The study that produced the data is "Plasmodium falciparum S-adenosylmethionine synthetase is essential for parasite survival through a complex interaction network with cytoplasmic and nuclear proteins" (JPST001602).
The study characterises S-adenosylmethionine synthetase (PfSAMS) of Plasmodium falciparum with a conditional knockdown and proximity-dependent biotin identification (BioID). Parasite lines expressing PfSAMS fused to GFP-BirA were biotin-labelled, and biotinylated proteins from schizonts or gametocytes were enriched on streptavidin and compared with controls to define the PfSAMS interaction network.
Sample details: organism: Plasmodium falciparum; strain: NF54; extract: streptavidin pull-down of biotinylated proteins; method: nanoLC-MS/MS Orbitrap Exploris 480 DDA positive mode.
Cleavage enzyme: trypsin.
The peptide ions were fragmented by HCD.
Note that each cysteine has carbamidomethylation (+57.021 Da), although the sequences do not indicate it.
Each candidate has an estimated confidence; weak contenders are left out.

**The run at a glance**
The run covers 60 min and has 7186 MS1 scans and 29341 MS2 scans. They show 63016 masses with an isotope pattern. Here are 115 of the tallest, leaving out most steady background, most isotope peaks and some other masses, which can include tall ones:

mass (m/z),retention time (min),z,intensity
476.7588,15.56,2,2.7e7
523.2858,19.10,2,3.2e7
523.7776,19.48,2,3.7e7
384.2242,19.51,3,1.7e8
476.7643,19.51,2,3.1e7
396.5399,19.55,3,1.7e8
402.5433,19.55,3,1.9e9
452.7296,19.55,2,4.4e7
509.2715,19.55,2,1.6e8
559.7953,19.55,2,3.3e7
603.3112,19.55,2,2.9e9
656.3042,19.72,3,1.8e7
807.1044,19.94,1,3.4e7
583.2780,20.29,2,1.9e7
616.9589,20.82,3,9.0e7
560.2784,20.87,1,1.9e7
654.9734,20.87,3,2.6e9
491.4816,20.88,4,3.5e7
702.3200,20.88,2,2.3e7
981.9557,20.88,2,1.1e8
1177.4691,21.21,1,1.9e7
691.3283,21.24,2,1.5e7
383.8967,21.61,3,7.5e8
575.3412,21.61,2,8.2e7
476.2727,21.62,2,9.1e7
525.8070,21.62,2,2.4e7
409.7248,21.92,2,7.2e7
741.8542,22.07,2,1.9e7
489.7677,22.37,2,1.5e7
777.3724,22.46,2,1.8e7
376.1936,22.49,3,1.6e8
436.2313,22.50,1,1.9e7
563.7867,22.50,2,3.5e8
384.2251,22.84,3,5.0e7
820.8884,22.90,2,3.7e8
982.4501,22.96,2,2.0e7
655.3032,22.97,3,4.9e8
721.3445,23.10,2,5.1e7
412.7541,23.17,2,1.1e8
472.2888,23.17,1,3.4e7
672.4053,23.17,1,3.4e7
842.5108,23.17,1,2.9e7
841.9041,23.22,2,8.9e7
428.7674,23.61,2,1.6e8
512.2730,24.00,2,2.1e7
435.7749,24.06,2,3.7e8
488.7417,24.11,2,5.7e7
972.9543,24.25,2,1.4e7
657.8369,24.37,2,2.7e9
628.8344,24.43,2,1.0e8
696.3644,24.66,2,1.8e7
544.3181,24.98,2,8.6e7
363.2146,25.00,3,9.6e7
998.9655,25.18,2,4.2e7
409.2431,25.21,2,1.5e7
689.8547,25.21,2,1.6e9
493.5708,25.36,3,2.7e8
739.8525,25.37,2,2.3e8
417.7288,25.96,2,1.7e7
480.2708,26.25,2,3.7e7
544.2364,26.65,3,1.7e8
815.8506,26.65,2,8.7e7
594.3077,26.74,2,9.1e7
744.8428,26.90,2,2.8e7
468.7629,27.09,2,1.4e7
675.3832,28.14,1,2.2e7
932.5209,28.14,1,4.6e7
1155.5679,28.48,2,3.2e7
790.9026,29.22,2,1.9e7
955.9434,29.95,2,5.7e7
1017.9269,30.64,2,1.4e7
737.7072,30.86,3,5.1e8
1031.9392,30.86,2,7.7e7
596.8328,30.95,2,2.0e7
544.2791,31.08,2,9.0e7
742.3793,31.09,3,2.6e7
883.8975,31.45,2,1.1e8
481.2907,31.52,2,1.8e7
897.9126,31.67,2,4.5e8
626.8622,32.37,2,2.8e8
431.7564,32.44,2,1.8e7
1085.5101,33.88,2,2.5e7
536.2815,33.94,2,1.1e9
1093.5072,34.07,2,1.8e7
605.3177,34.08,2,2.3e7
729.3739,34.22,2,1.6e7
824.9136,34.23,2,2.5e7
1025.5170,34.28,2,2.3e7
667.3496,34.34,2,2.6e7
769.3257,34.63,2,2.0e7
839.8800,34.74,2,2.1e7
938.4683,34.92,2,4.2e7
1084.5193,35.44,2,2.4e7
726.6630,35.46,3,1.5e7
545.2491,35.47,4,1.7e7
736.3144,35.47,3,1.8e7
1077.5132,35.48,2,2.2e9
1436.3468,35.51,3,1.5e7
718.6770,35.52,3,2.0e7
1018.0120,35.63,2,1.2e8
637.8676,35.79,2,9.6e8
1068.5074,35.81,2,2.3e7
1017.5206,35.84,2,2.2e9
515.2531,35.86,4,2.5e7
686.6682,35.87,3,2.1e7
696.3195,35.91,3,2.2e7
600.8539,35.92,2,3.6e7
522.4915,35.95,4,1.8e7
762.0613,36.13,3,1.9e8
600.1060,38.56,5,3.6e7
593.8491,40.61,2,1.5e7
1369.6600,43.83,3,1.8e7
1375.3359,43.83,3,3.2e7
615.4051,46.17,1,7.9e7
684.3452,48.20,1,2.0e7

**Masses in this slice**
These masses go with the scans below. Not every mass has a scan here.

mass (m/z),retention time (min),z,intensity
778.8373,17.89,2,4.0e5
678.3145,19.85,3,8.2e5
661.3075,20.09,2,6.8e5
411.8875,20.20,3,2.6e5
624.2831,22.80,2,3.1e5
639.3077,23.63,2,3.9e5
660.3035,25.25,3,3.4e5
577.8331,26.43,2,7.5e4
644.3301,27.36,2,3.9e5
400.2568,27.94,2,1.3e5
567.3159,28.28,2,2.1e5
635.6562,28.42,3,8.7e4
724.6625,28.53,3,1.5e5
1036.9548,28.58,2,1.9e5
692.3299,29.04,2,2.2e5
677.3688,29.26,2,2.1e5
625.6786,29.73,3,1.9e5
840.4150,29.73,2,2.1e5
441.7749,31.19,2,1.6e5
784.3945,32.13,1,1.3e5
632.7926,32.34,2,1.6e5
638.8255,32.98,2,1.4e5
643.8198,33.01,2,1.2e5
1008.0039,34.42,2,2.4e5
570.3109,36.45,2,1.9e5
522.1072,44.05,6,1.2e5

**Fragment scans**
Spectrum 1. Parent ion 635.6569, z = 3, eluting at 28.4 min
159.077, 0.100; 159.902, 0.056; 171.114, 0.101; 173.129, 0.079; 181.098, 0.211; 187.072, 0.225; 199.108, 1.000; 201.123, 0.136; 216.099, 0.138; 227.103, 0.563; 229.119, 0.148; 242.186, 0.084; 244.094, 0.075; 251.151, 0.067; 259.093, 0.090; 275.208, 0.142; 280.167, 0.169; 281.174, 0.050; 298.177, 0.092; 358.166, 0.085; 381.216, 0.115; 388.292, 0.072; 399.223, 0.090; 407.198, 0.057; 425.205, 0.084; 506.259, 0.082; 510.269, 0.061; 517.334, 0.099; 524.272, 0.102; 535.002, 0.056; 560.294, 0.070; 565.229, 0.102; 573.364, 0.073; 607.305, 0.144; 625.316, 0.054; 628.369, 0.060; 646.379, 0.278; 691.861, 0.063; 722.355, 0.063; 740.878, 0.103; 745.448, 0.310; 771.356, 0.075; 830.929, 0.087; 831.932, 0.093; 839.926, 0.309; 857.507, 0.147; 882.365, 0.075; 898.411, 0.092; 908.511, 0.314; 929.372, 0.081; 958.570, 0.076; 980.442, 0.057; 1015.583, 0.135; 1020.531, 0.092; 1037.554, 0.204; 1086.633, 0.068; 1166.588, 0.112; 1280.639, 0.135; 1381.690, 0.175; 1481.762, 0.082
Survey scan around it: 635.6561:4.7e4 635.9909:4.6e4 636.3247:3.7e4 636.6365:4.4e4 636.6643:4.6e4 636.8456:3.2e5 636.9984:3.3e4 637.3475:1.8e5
Peaks accounted for: int. TV-CO at 173.129 | a(2)+ at 199.108 | int. TV at 201.123 | int. TN at 216.099 | b(2)+ at 227.103 | int. VE at 229.119 | int. LK at 242.186 | int. NE at 244.094 | int. EE at 259.093 | y(2)+ at 275.208 | int. PTV-H2O at 280.167 | int. PTV at 298.177 | y(3)+ at 388.292 | int. PTVT at 399.223 | b(4)-H2O+ at 407.198 | b(4)+ at 425.205 | b(5)-H2O+ at 506.259 | y(8)-H2O++ at 510.269 | y(4)+ at 517.334 | b(5)+ at 524.272 | y(14)+++ at 560.294 | b(6)-H2O+ at 607.305 | b(6)+ at 625.316 | y(5)-H2O+ at 628.369 | y(5)+ at 646.379 | y(12)++ at 740.878 | y(6)+ at 745.448 | y(14)-H2O++ at 830.929 | y(14)++ at 839.926 | y(7)+ at 908.511 | y(8)-NH3+ at 1020.531 | y(8)+ at 1037.554 | y(9)+ at 1166.588 | y(10)+ at 1280.639 | y(11)+ at 1381.690
ID: PEPTVTNEEYVEELKK, very strong

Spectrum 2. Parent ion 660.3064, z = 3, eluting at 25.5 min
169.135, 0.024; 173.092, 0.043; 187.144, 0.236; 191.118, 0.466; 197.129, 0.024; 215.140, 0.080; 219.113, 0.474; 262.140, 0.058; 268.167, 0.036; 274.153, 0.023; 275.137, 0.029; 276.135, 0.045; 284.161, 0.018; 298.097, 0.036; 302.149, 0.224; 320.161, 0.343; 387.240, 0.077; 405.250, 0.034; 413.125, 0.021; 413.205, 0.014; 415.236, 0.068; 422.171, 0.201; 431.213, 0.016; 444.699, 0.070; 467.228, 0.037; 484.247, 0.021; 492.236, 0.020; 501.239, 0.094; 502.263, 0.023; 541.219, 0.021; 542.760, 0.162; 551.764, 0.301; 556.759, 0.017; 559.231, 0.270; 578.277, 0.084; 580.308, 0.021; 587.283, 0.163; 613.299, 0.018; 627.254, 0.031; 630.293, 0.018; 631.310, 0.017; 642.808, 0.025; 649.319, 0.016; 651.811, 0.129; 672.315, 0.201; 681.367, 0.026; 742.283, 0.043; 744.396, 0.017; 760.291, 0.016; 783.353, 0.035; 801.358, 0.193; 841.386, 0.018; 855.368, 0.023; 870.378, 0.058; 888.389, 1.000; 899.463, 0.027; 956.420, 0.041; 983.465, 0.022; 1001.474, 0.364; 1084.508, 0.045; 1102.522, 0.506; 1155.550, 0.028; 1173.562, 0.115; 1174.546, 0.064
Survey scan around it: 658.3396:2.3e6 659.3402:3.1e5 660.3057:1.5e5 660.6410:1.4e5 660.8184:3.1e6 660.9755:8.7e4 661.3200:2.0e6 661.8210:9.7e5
Peaks accounted for: none made
ID: no peptide assigned

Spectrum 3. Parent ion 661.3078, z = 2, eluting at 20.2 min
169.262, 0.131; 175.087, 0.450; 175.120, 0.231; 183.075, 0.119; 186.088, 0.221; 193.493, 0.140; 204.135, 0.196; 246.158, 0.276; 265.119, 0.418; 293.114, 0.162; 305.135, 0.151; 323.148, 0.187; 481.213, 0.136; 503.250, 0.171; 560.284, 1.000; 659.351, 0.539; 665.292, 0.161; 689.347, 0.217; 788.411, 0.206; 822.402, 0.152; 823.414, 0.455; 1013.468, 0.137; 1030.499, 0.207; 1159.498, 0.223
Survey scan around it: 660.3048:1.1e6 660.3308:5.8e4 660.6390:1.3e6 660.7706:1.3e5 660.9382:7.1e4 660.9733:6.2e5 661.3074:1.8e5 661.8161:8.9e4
Peaks accounted for: none made
ID: no peptide assigned

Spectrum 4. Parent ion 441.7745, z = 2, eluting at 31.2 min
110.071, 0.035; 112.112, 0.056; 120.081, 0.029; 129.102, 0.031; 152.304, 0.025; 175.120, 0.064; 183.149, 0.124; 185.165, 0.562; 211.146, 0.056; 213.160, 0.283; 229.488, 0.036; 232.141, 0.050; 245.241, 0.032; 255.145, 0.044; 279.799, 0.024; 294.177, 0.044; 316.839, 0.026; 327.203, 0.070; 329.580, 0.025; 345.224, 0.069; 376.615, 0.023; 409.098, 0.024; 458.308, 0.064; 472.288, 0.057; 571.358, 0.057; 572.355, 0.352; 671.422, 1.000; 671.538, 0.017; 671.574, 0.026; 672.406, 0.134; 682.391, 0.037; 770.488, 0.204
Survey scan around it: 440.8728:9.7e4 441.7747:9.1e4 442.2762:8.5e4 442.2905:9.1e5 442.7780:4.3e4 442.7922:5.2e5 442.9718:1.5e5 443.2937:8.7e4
Peaks accounted for: none made
ID: no confident match

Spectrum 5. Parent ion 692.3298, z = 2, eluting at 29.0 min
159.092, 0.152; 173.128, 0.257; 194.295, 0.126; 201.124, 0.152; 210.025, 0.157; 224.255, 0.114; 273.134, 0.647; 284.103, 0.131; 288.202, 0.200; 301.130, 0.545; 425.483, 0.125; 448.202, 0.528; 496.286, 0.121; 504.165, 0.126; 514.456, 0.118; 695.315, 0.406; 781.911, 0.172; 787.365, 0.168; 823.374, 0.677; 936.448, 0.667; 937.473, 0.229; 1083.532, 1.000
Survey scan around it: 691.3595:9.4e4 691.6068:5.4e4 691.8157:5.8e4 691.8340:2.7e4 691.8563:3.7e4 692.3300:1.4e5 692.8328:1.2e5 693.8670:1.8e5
Peaks accounted for: immonium W at 159.092 | a(2)+ at 273.134 | b(2)-NH3+ at 284.103 | b(2)+ at 301.130 | b(3)+ at 448.202 | y(6)+ at 695.315 | y(7)+ at 823.374 | y(8)+ at 936.448 | y(9)+ at 1083.532
ID: NWFIQSTCATR, strong

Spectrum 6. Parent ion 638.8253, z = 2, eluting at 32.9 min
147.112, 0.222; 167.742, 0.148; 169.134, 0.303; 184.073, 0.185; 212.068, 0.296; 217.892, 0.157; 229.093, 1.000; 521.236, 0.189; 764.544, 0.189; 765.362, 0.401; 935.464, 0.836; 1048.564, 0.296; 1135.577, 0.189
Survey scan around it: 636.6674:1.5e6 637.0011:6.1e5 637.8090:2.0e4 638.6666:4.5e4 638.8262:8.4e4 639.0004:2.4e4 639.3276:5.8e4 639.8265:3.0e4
Peaks accounted for: y(1)+ at 147.112 | b(2)-NH3+ at 212.068 | b(2)+ at 229.093 | y(5)+ at 521.236 | y(7)+ at 765.362 | y(9)+ at 935.464 | y(10)+ at 1048.564
ID: NNIGILMMAGDK, strong

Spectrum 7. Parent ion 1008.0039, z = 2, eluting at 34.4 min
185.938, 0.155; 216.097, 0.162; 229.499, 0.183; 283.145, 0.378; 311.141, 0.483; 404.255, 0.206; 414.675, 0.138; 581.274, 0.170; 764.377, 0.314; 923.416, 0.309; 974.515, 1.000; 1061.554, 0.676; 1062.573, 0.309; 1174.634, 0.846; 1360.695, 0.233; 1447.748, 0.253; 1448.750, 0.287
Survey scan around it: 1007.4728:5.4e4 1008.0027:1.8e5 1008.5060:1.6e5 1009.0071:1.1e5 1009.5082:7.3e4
Peaks accounted for: int. QS at 216.097 | a(2)+ at 283.145 | b(2)+ at 311.141 | y(4)+ at 404.255 | y(8)+ at 764.377 | y(10)+ at 974.515 | y(11)+ at 1061.554 | y(12)+ at 1174.634 | y(15)+ at 1447.748 | y(15)+ iso1 at 1448.750
ID: YFEQSSVLSPLSSADSLGK, strong

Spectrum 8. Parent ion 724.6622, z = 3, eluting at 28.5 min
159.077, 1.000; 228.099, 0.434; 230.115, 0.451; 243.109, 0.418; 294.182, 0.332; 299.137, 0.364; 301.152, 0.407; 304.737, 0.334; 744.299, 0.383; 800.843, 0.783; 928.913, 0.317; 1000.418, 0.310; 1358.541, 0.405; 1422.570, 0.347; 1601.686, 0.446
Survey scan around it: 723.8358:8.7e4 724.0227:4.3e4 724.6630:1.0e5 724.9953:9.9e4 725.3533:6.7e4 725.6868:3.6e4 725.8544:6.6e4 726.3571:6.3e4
Peaks accounted for: b(2)+ at 159.077 | b(3)-H2O+ at 228.099 | int. ASA at 230.115 | y(2)+ at 294.182 | b(4)-H2O+ at 299.137 | int. ASAA at 301.152 | y(12)++ at 744.299 | y(13)++ at 800.843 | y(11)+ at 1358.541 | b(16)-NH3+ at 1601.686
ID: SASAAAILEEDDSKDDMEFK, strong

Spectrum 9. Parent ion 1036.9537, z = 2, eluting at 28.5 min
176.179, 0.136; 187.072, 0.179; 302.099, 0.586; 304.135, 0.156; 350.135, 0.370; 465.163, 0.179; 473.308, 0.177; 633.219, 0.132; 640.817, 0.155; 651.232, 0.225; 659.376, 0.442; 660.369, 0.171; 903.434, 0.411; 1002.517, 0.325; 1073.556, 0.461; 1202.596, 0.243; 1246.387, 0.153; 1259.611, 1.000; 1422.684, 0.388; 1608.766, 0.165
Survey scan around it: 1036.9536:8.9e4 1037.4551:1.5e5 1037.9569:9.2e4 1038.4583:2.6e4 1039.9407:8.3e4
Peaks accounted for: int. GE at 187.072 | b(3)+ at 302.099 | int. GEY at 350.135 | b(4)+ at 465.163 | y(4)+ at 473.308 | b(6)-H2O+ at 633.219 | b(6)+ at 651.232 | y(6)+ at 659.376 | y(8)+ at 903.434 | y(9)+ at 1002.517 | y(10)+ at 1073.556 | y(11)+ at 1202.596 | y(12)+ at 1259.611 | y(13)+ at 1422.684 | y(15)+ at 1608.766
ID: DGEYGEYGEAVEDGENVIK, very strong

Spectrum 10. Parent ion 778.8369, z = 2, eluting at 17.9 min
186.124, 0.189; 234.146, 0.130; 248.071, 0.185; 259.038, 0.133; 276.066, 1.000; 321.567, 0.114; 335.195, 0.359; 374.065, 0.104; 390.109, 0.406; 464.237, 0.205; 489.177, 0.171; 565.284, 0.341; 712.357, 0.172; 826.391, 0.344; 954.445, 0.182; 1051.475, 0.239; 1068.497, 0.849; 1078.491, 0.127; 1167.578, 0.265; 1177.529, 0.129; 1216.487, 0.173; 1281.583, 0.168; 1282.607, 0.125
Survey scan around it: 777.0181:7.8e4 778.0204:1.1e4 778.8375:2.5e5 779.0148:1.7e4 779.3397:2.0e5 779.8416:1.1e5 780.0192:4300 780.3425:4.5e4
Peaks accounted for: y(2)+ at 234.146 | a(2)+ at 248.071 | b(2)+ at 276.066 | y(3)+ at 335.195 | b(3)+ at 390.109 | y(4)+ at 464.237 | b(4)+ at 489.177 | y(5)+ at 565.284 | y(6)+ at 712.357 | y(7)+ at 826.391 | y(8)+ at 954.445 | y(9)-NH3+ at 1051.475 | y(9)+ at 1068.497 | y(10)+ at 1167.578
ID: DCNVNQNFTETSK, very strong

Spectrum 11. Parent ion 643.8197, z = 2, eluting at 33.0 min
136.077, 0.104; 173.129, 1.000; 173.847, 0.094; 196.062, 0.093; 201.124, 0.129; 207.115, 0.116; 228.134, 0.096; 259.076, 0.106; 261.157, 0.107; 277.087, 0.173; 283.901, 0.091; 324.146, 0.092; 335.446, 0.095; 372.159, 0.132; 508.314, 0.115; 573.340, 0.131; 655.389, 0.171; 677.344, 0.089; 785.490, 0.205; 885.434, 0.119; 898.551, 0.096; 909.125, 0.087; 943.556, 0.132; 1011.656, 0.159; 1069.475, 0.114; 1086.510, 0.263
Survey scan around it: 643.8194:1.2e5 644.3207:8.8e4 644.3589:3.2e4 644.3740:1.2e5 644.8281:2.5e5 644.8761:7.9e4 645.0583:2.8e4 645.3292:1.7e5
Peaks accounted for: a(2)+ at 173.129 | b(2)+ at 201.124 | int. IN at 228.134 | y(4)+ at 508.314 | y(5)+ at 655.389 | y(7)+ at 885.434 | y(9)-NH3+ at 1069.475 | y(9)+ at 1086.510
ID: SINSDDFTIFK, strong

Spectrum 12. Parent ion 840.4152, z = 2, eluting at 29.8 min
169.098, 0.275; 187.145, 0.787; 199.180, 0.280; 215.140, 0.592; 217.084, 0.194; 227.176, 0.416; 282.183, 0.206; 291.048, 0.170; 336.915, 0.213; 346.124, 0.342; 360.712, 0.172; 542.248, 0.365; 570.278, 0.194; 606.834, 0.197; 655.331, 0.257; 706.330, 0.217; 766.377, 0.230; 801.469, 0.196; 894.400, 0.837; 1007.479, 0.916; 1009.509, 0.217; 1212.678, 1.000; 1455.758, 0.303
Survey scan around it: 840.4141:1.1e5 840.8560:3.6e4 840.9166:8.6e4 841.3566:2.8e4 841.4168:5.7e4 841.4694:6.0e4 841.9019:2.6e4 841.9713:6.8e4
Peaks accounted for: a(2)+ at 187.145 | int. IL-CO at 199.180 | b(2)+ at 215.140 | int. TD at 217.084 | int. IL at 227.176 | int. TDE at 346.124 | b(5)-H2O+ at 542.248 | b(6)-H2O+ at 655.331 | y(6)+ at 706.330 | y(8)+ at 894.400 | y(9)+ at 1007.479
ID: TLTDEILSTNNAMEK, strong

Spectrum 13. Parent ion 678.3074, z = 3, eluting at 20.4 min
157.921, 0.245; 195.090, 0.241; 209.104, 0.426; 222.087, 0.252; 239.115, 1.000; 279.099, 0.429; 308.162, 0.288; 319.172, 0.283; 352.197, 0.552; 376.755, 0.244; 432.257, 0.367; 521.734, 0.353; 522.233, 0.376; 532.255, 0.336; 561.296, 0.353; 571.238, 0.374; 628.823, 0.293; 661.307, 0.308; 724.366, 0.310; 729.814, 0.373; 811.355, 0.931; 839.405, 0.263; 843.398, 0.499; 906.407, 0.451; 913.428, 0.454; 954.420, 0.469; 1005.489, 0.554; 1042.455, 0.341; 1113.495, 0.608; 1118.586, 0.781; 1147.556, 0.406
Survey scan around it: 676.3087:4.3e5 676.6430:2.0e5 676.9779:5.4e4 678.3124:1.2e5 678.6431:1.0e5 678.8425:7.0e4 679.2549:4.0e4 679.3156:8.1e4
Peaks accounted for: y(3)+ at 319.172 | y(4)+ at 432.257 | y(5)+ at 561.296 | y(6)+ at 724.366 | y(13)++ at 729.814 | y(14)++ at 811.355 | y(7)+ at 839.405 | y(8)+ at 954.420
ID: NPTVYDSSSKDDYEISGR, strong

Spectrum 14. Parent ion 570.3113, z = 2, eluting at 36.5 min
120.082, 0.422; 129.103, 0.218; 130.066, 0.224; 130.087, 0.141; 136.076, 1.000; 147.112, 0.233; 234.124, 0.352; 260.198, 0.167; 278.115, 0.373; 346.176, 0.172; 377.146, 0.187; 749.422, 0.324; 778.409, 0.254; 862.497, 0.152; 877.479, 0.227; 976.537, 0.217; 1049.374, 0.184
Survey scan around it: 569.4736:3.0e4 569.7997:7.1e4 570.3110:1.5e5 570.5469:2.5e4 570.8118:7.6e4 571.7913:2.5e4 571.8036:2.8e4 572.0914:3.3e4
Peaks accounted for: immonium F at 120.082 | y(1)-H2O+ at 129.103 | y(1)-NH3+ at 130.087 | immonium Y at 136.076 | y(1)+ at 147.112 | y(2)+ at 260.198 | b(2)+ at 278.115 | int. FND at 377.146 | y(6)+ at 749.422 | y(7)+ at 862.497 | y(8)+ at 976.537
ID: YNIFNDIIK, very strong

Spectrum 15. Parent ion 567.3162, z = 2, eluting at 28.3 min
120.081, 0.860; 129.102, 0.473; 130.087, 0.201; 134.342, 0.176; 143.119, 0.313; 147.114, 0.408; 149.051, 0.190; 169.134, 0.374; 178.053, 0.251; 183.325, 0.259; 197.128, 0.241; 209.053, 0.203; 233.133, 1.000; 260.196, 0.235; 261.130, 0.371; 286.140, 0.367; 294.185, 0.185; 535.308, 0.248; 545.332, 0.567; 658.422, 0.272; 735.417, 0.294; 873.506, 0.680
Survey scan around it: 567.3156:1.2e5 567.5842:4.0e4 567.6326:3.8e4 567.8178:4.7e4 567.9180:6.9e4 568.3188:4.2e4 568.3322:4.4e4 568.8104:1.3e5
Peaks accounted for: y(1)-H2O+ at 129.102 | y(1)-NH3+ at 130.087 | y(1)+ at 147.114 | b(2)-CH4SO+ at 197.128 | a(2)+ at 233.133 | y(2)+ at 260.196 | b(2)+ at 261.130 | int. GVE at 286.140 | y(5)+ at 545.332 | y(6)+ at 658.422 | y(8)+ at 873.506
ID: M(ox)LTNIGVELK, very strong

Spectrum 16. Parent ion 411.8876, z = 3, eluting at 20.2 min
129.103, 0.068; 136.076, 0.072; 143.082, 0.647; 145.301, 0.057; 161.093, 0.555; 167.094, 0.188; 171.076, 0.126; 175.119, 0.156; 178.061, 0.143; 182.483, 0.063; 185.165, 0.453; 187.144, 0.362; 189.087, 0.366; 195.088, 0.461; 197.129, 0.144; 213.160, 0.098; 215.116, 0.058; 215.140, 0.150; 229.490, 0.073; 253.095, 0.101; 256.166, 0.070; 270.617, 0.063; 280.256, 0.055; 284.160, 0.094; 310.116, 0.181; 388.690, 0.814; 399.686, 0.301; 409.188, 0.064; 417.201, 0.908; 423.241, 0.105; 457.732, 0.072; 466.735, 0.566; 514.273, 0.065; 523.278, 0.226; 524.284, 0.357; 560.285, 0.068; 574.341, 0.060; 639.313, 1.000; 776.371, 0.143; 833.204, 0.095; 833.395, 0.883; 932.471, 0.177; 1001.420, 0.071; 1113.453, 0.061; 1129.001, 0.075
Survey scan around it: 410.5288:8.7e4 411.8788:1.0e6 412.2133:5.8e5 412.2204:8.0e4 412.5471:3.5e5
Peaks accounted for: a(2)+ at 161.093 | b(2)-H2O+ at 171.076 | y(1)+ at 175.119 | b(2)+ at 189.087 | b(3)-H2O+ at 284.160 | b(4)+ at 417.201 | b(9)-NH3++ at 457.732 | y(8)++ at 466.735 | y(9)-H2O++ at 514.273 | y(9)++ at 523.278 | y(8)+ at 932.471
ID: TSLN(deam)TKTPSQR, very weak; alternatively TSLNTKTPSQ(deam)R, very weak

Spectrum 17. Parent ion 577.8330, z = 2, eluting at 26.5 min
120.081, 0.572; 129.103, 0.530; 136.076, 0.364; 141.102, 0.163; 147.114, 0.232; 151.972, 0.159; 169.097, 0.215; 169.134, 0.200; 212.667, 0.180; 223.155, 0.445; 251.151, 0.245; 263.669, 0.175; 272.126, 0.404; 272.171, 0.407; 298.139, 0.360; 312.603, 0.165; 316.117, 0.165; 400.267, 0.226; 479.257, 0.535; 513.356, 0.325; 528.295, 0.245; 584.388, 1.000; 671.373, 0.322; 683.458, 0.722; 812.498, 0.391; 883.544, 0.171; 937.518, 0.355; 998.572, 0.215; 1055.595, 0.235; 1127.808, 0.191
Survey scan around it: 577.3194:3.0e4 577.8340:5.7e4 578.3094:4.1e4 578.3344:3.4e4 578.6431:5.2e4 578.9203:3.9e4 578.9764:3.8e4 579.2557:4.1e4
Peaks accounted for: a(2)+ at 129.103 | b(3)+ at 272.126 | y(2)+ at 272.171 | int. DAE at 316.117 | y(3)+ at 400.267 | y(4)+ at 513.356 | y(10)++ at 528.295 | y(5)+ at 584.388 | y(6)+ at 683.458 | y(7)+ at 812.498 | y(8)+ at 883.544 | y(9)+ at 998.572 | y(10)+ at 1055.595
ID: VGDAEVALKPR, very strong

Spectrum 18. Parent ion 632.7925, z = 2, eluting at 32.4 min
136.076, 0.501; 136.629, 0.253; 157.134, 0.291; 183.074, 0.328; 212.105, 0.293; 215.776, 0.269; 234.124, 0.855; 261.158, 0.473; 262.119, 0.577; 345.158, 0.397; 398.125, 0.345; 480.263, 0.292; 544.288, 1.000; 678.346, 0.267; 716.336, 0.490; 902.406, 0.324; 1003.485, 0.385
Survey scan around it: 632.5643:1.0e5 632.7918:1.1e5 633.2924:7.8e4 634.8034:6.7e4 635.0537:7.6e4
Peaks accounted for: a(2)+ at 234.124 | y(2)+ at 261.158 | b(2)+ at 262.119 | b(3)-H2O+ at 345.158 | y(4)+ at 544.288 | y(6)+ at 716.336
ID: NFTWGDPWNK, very strong

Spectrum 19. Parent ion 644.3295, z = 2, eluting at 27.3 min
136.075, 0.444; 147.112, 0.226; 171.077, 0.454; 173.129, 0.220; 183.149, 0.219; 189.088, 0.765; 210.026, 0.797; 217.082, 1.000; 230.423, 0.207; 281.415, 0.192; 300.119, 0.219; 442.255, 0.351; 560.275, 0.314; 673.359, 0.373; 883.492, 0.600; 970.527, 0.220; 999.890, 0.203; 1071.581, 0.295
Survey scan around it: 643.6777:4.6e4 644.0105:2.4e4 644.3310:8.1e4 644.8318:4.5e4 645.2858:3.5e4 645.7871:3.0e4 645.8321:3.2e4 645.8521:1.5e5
Peaks accounted for: immonium Y at 136.075 | y(1)+ at 147.112 | a(2)+ at 189.088 | b(2)+ at 217.082 | b(3)-H2O+ at 300.119 | y(7)++ at 442.255 | y(4)+ at 560.275 | y(5)+ at 673.359 | y(7)+ at 883.492 | y(8)+ at 970.527 | y(9)+ at 1071.581
ID: SETSPLISYYK, very strong

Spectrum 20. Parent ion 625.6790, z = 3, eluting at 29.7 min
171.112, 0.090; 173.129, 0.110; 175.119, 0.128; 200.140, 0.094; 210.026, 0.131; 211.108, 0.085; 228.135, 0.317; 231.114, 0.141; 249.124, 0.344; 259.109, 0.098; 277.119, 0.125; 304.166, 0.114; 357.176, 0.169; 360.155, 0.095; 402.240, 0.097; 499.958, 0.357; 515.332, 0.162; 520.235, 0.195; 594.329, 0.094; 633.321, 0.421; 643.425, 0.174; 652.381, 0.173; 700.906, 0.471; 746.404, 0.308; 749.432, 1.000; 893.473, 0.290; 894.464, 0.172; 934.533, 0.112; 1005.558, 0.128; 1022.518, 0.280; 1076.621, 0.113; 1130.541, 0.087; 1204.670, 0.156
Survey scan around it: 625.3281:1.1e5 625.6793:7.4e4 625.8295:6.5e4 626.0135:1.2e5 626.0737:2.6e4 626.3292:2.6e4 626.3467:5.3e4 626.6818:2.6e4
Peaks accounted for: y(2)-H2O+ at 171.112 | y(3)-H2O+ at 228.135 | a(2)+ at 249.124 | b(2)-H2O+ at 259.109 | b(2)+ at 277.119 | b(3)-H2O+ at 360.155 | y(15)+++ at 499.958 | y(6)+ at 515.332 | y(12)-NH3++ at 594.329 | y(7)+ at 643.425 | y(13)++ at 652.381 | y(14)++ at 700.906 | y(15)++ at 749.432 | b(17)++ at 893.473 | y(9)+ at 934.533 | y(10)+ at 1005.558 | y(11)+ at 1076.621 | y(12)+ at 1204.670
ID: EFTPPVQAAYQKVVAGVA, strong

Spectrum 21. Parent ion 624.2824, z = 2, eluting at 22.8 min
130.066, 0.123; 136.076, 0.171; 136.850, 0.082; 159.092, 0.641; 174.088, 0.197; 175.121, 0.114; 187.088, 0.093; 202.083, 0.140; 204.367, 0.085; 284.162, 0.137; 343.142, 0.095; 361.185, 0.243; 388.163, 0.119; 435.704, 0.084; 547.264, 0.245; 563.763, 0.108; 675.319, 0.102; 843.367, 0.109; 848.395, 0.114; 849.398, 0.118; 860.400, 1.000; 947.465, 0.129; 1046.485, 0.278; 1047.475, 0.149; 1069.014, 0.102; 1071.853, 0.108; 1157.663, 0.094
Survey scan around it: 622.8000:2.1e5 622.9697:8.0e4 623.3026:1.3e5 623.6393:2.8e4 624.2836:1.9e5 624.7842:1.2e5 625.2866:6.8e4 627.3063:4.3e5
Peaks accounted for: immonium W at 159.092 | a(2)+ at 174.088 | y(1)+ at 175.121 | b(2)+ at 202.083 | y(3)+ at 361.185 | b(3)+ at 388.163 | y(4)+ at 547.264 | y(5)+ at 675.319 | y(7)+ at 860.400 | y(8)+ at 1046.485
ID: NSWGQQWGER, very strong

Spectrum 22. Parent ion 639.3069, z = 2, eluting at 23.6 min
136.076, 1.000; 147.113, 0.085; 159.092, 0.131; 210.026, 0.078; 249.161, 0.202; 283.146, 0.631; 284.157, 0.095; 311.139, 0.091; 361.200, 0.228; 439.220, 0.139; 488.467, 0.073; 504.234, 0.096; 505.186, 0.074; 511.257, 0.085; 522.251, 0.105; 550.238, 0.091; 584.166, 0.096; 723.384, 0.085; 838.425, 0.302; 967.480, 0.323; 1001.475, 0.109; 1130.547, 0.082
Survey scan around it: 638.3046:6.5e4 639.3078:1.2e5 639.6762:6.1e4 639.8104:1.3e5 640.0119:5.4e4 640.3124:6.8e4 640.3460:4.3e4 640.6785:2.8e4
Peaks accounted for: immonium Y at 136.076 | y(1)+ at 147.113 | a(2)+ at 283.146 | b(2)+ at 311.139 | y(3)+ at 439.220 | y(4)-H2O+ at 522.251 | y(7)+ at 838.425 | y(8)+ at 967.480 | y(9)+ at 1130.547
ID: FYEGQLTYEK, very strong

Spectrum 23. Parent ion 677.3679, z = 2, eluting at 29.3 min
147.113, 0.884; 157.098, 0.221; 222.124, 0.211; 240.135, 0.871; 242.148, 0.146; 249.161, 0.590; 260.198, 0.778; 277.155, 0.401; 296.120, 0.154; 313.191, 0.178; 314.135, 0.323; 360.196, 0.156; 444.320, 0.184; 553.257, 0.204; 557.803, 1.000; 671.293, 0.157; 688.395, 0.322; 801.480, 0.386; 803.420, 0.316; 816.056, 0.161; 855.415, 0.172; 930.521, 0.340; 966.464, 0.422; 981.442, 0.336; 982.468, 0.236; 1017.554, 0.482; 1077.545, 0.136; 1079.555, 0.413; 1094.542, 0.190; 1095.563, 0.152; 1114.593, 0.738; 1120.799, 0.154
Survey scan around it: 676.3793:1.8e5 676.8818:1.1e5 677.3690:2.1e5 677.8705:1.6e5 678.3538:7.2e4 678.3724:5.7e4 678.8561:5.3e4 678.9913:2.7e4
Peaks accounted for: y(1)+ at 147.113 | b(2)-H2O+ at 222.124 | b(2)+ at 240.135 | y(2)+ at 260.198 | int. KPS at 313.191 | int. PSE at 314.135 | y(4)+ at 444.320 | b(5)+ at 553.257 | y(10)++ at 557.803 | int. PSEIED at 671.293 | y(6)+ at 688.395 | y(7)+ at 801.480 | y(8)+ at 930.521 | b(9)+ at 981.442 | y(9)+ at 1017.554 | b(10)+ at 1094.542 | y(10)+ at 1114.593
ID: (pyro)-QKPSEIEDAIIK, very strong

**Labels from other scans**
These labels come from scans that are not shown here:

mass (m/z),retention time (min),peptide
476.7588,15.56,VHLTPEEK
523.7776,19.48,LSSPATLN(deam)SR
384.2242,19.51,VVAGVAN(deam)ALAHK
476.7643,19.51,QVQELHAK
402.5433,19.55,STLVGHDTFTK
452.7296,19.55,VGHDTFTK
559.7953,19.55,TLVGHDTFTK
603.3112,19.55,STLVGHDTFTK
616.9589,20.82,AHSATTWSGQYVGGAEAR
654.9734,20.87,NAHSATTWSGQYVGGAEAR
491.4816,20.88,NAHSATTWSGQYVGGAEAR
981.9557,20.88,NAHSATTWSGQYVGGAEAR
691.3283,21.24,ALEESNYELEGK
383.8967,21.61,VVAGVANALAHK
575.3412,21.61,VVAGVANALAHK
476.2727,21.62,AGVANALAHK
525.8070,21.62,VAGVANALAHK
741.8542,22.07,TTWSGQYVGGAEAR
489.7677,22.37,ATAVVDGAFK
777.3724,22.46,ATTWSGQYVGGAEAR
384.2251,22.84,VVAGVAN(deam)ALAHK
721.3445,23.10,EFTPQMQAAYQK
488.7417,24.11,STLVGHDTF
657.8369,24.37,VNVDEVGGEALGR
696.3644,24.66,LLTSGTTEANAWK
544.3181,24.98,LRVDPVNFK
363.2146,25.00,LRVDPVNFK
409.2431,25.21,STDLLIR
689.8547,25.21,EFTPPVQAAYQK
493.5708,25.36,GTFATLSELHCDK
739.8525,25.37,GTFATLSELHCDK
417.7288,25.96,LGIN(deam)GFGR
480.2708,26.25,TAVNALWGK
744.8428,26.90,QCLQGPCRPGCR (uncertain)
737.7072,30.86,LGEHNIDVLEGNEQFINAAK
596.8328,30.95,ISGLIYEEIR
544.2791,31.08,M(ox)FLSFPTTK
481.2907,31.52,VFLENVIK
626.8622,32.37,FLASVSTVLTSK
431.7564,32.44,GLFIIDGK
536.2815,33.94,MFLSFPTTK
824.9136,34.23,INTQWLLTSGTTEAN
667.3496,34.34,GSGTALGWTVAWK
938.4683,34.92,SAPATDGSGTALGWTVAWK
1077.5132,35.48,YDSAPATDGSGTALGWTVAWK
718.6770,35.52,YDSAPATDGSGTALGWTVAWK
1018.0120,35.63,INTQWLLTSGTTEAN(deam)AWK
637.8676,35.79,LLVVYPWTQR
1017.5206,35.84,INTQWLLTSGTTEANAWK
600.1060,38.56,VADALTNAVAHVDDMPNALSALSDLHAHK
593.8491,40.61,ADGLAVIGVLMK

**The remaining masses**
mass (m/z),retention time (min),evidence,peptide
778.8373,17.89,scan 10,DCNVNQNFTETSK
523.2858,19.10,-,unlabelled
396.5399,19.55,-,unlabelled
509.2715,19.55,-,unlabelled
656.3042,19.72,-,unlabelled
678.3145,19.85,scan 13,NPTVYDSSSKDDYEISGR
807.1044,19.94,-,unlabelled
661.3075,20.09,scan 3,unlabelled
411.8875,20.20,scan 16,TSLN(deam)TKTPSQR (only a guess)
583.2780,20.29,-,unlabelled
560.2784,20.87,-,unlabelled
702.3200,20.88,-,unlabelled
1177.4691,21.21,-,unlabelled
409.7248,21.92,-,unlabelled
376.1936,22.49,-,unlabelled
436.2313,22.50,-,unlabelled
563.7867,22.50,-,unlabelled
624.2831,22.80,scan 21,NSWGQQWGER
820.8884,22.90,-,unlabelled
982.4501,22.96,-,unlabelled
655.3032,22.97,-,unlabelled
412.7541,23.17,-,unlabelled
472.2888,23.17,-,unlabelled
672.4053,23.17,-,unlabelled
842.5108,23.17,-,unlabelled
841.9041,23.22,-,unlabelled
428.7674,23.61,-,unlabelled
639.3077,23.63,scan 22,FYEGQLTYEK
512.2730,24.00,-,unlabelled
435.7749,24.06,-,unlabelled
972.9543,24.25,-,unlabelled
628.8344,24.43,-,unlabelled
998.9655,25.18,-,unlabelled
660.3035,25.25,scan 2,unlabelled
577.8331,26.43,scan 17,VGDAEVALKPR
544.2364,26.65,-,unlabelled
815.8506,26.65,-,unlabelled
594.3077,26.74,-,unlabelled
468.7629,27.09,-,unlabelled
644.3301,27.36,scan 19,SETSPLISYYK
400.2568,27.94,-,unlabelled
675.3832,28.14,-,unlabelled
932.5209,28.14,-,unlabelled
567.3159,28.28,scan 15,M(ox)LTNIGVELK
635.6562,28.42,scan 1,PEPTVTNEEYVEELKK
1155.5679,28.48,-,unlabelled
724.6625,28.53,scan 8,SASAAAILEEDDSKDDMEFK
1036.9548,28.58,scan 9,DGEYGEYGEAVEDGENVIK
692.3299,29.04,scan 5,NWFIQSTCATR
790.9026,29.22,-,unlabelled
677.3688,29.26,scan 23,(pyro)-QKPSEIEDAIIK
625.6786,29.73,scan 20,EFTPPVQAAYQKVVAGVA
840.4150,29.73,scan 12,TLTDEILSTNNAMEK
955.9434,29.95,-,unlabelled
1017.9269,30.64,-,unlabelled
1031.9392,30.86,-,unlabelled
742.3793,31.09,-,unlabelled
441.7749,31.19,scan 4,unlabelled
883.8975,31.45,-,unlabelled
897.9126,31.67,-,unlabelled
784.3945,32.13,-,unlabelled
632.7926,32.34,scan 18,NFTWGDPWNK
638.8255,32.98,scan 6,NNIGILMMAGDK
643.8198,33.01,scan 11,SINSDDFTIFK
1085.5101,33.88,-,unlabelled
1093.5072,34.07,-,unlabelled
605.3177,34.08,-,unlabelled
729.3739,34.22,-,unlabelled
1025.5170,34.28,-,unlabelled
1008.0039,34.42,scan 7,YFEQSSVLSPLSSADSLGK
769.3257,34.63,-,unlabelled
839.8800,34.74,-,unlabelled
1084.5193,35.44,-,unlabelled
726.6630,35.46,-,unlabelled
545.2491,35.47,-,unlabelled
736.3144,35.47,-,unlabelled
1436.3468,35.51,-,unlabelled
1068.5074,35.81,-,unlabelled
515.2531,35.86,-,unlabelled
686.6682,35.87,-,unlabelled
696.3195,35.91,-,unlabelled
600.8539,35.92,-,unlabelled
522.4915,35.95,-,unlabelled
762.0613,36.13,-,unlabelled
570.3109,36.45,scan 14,YNIFNDIIK
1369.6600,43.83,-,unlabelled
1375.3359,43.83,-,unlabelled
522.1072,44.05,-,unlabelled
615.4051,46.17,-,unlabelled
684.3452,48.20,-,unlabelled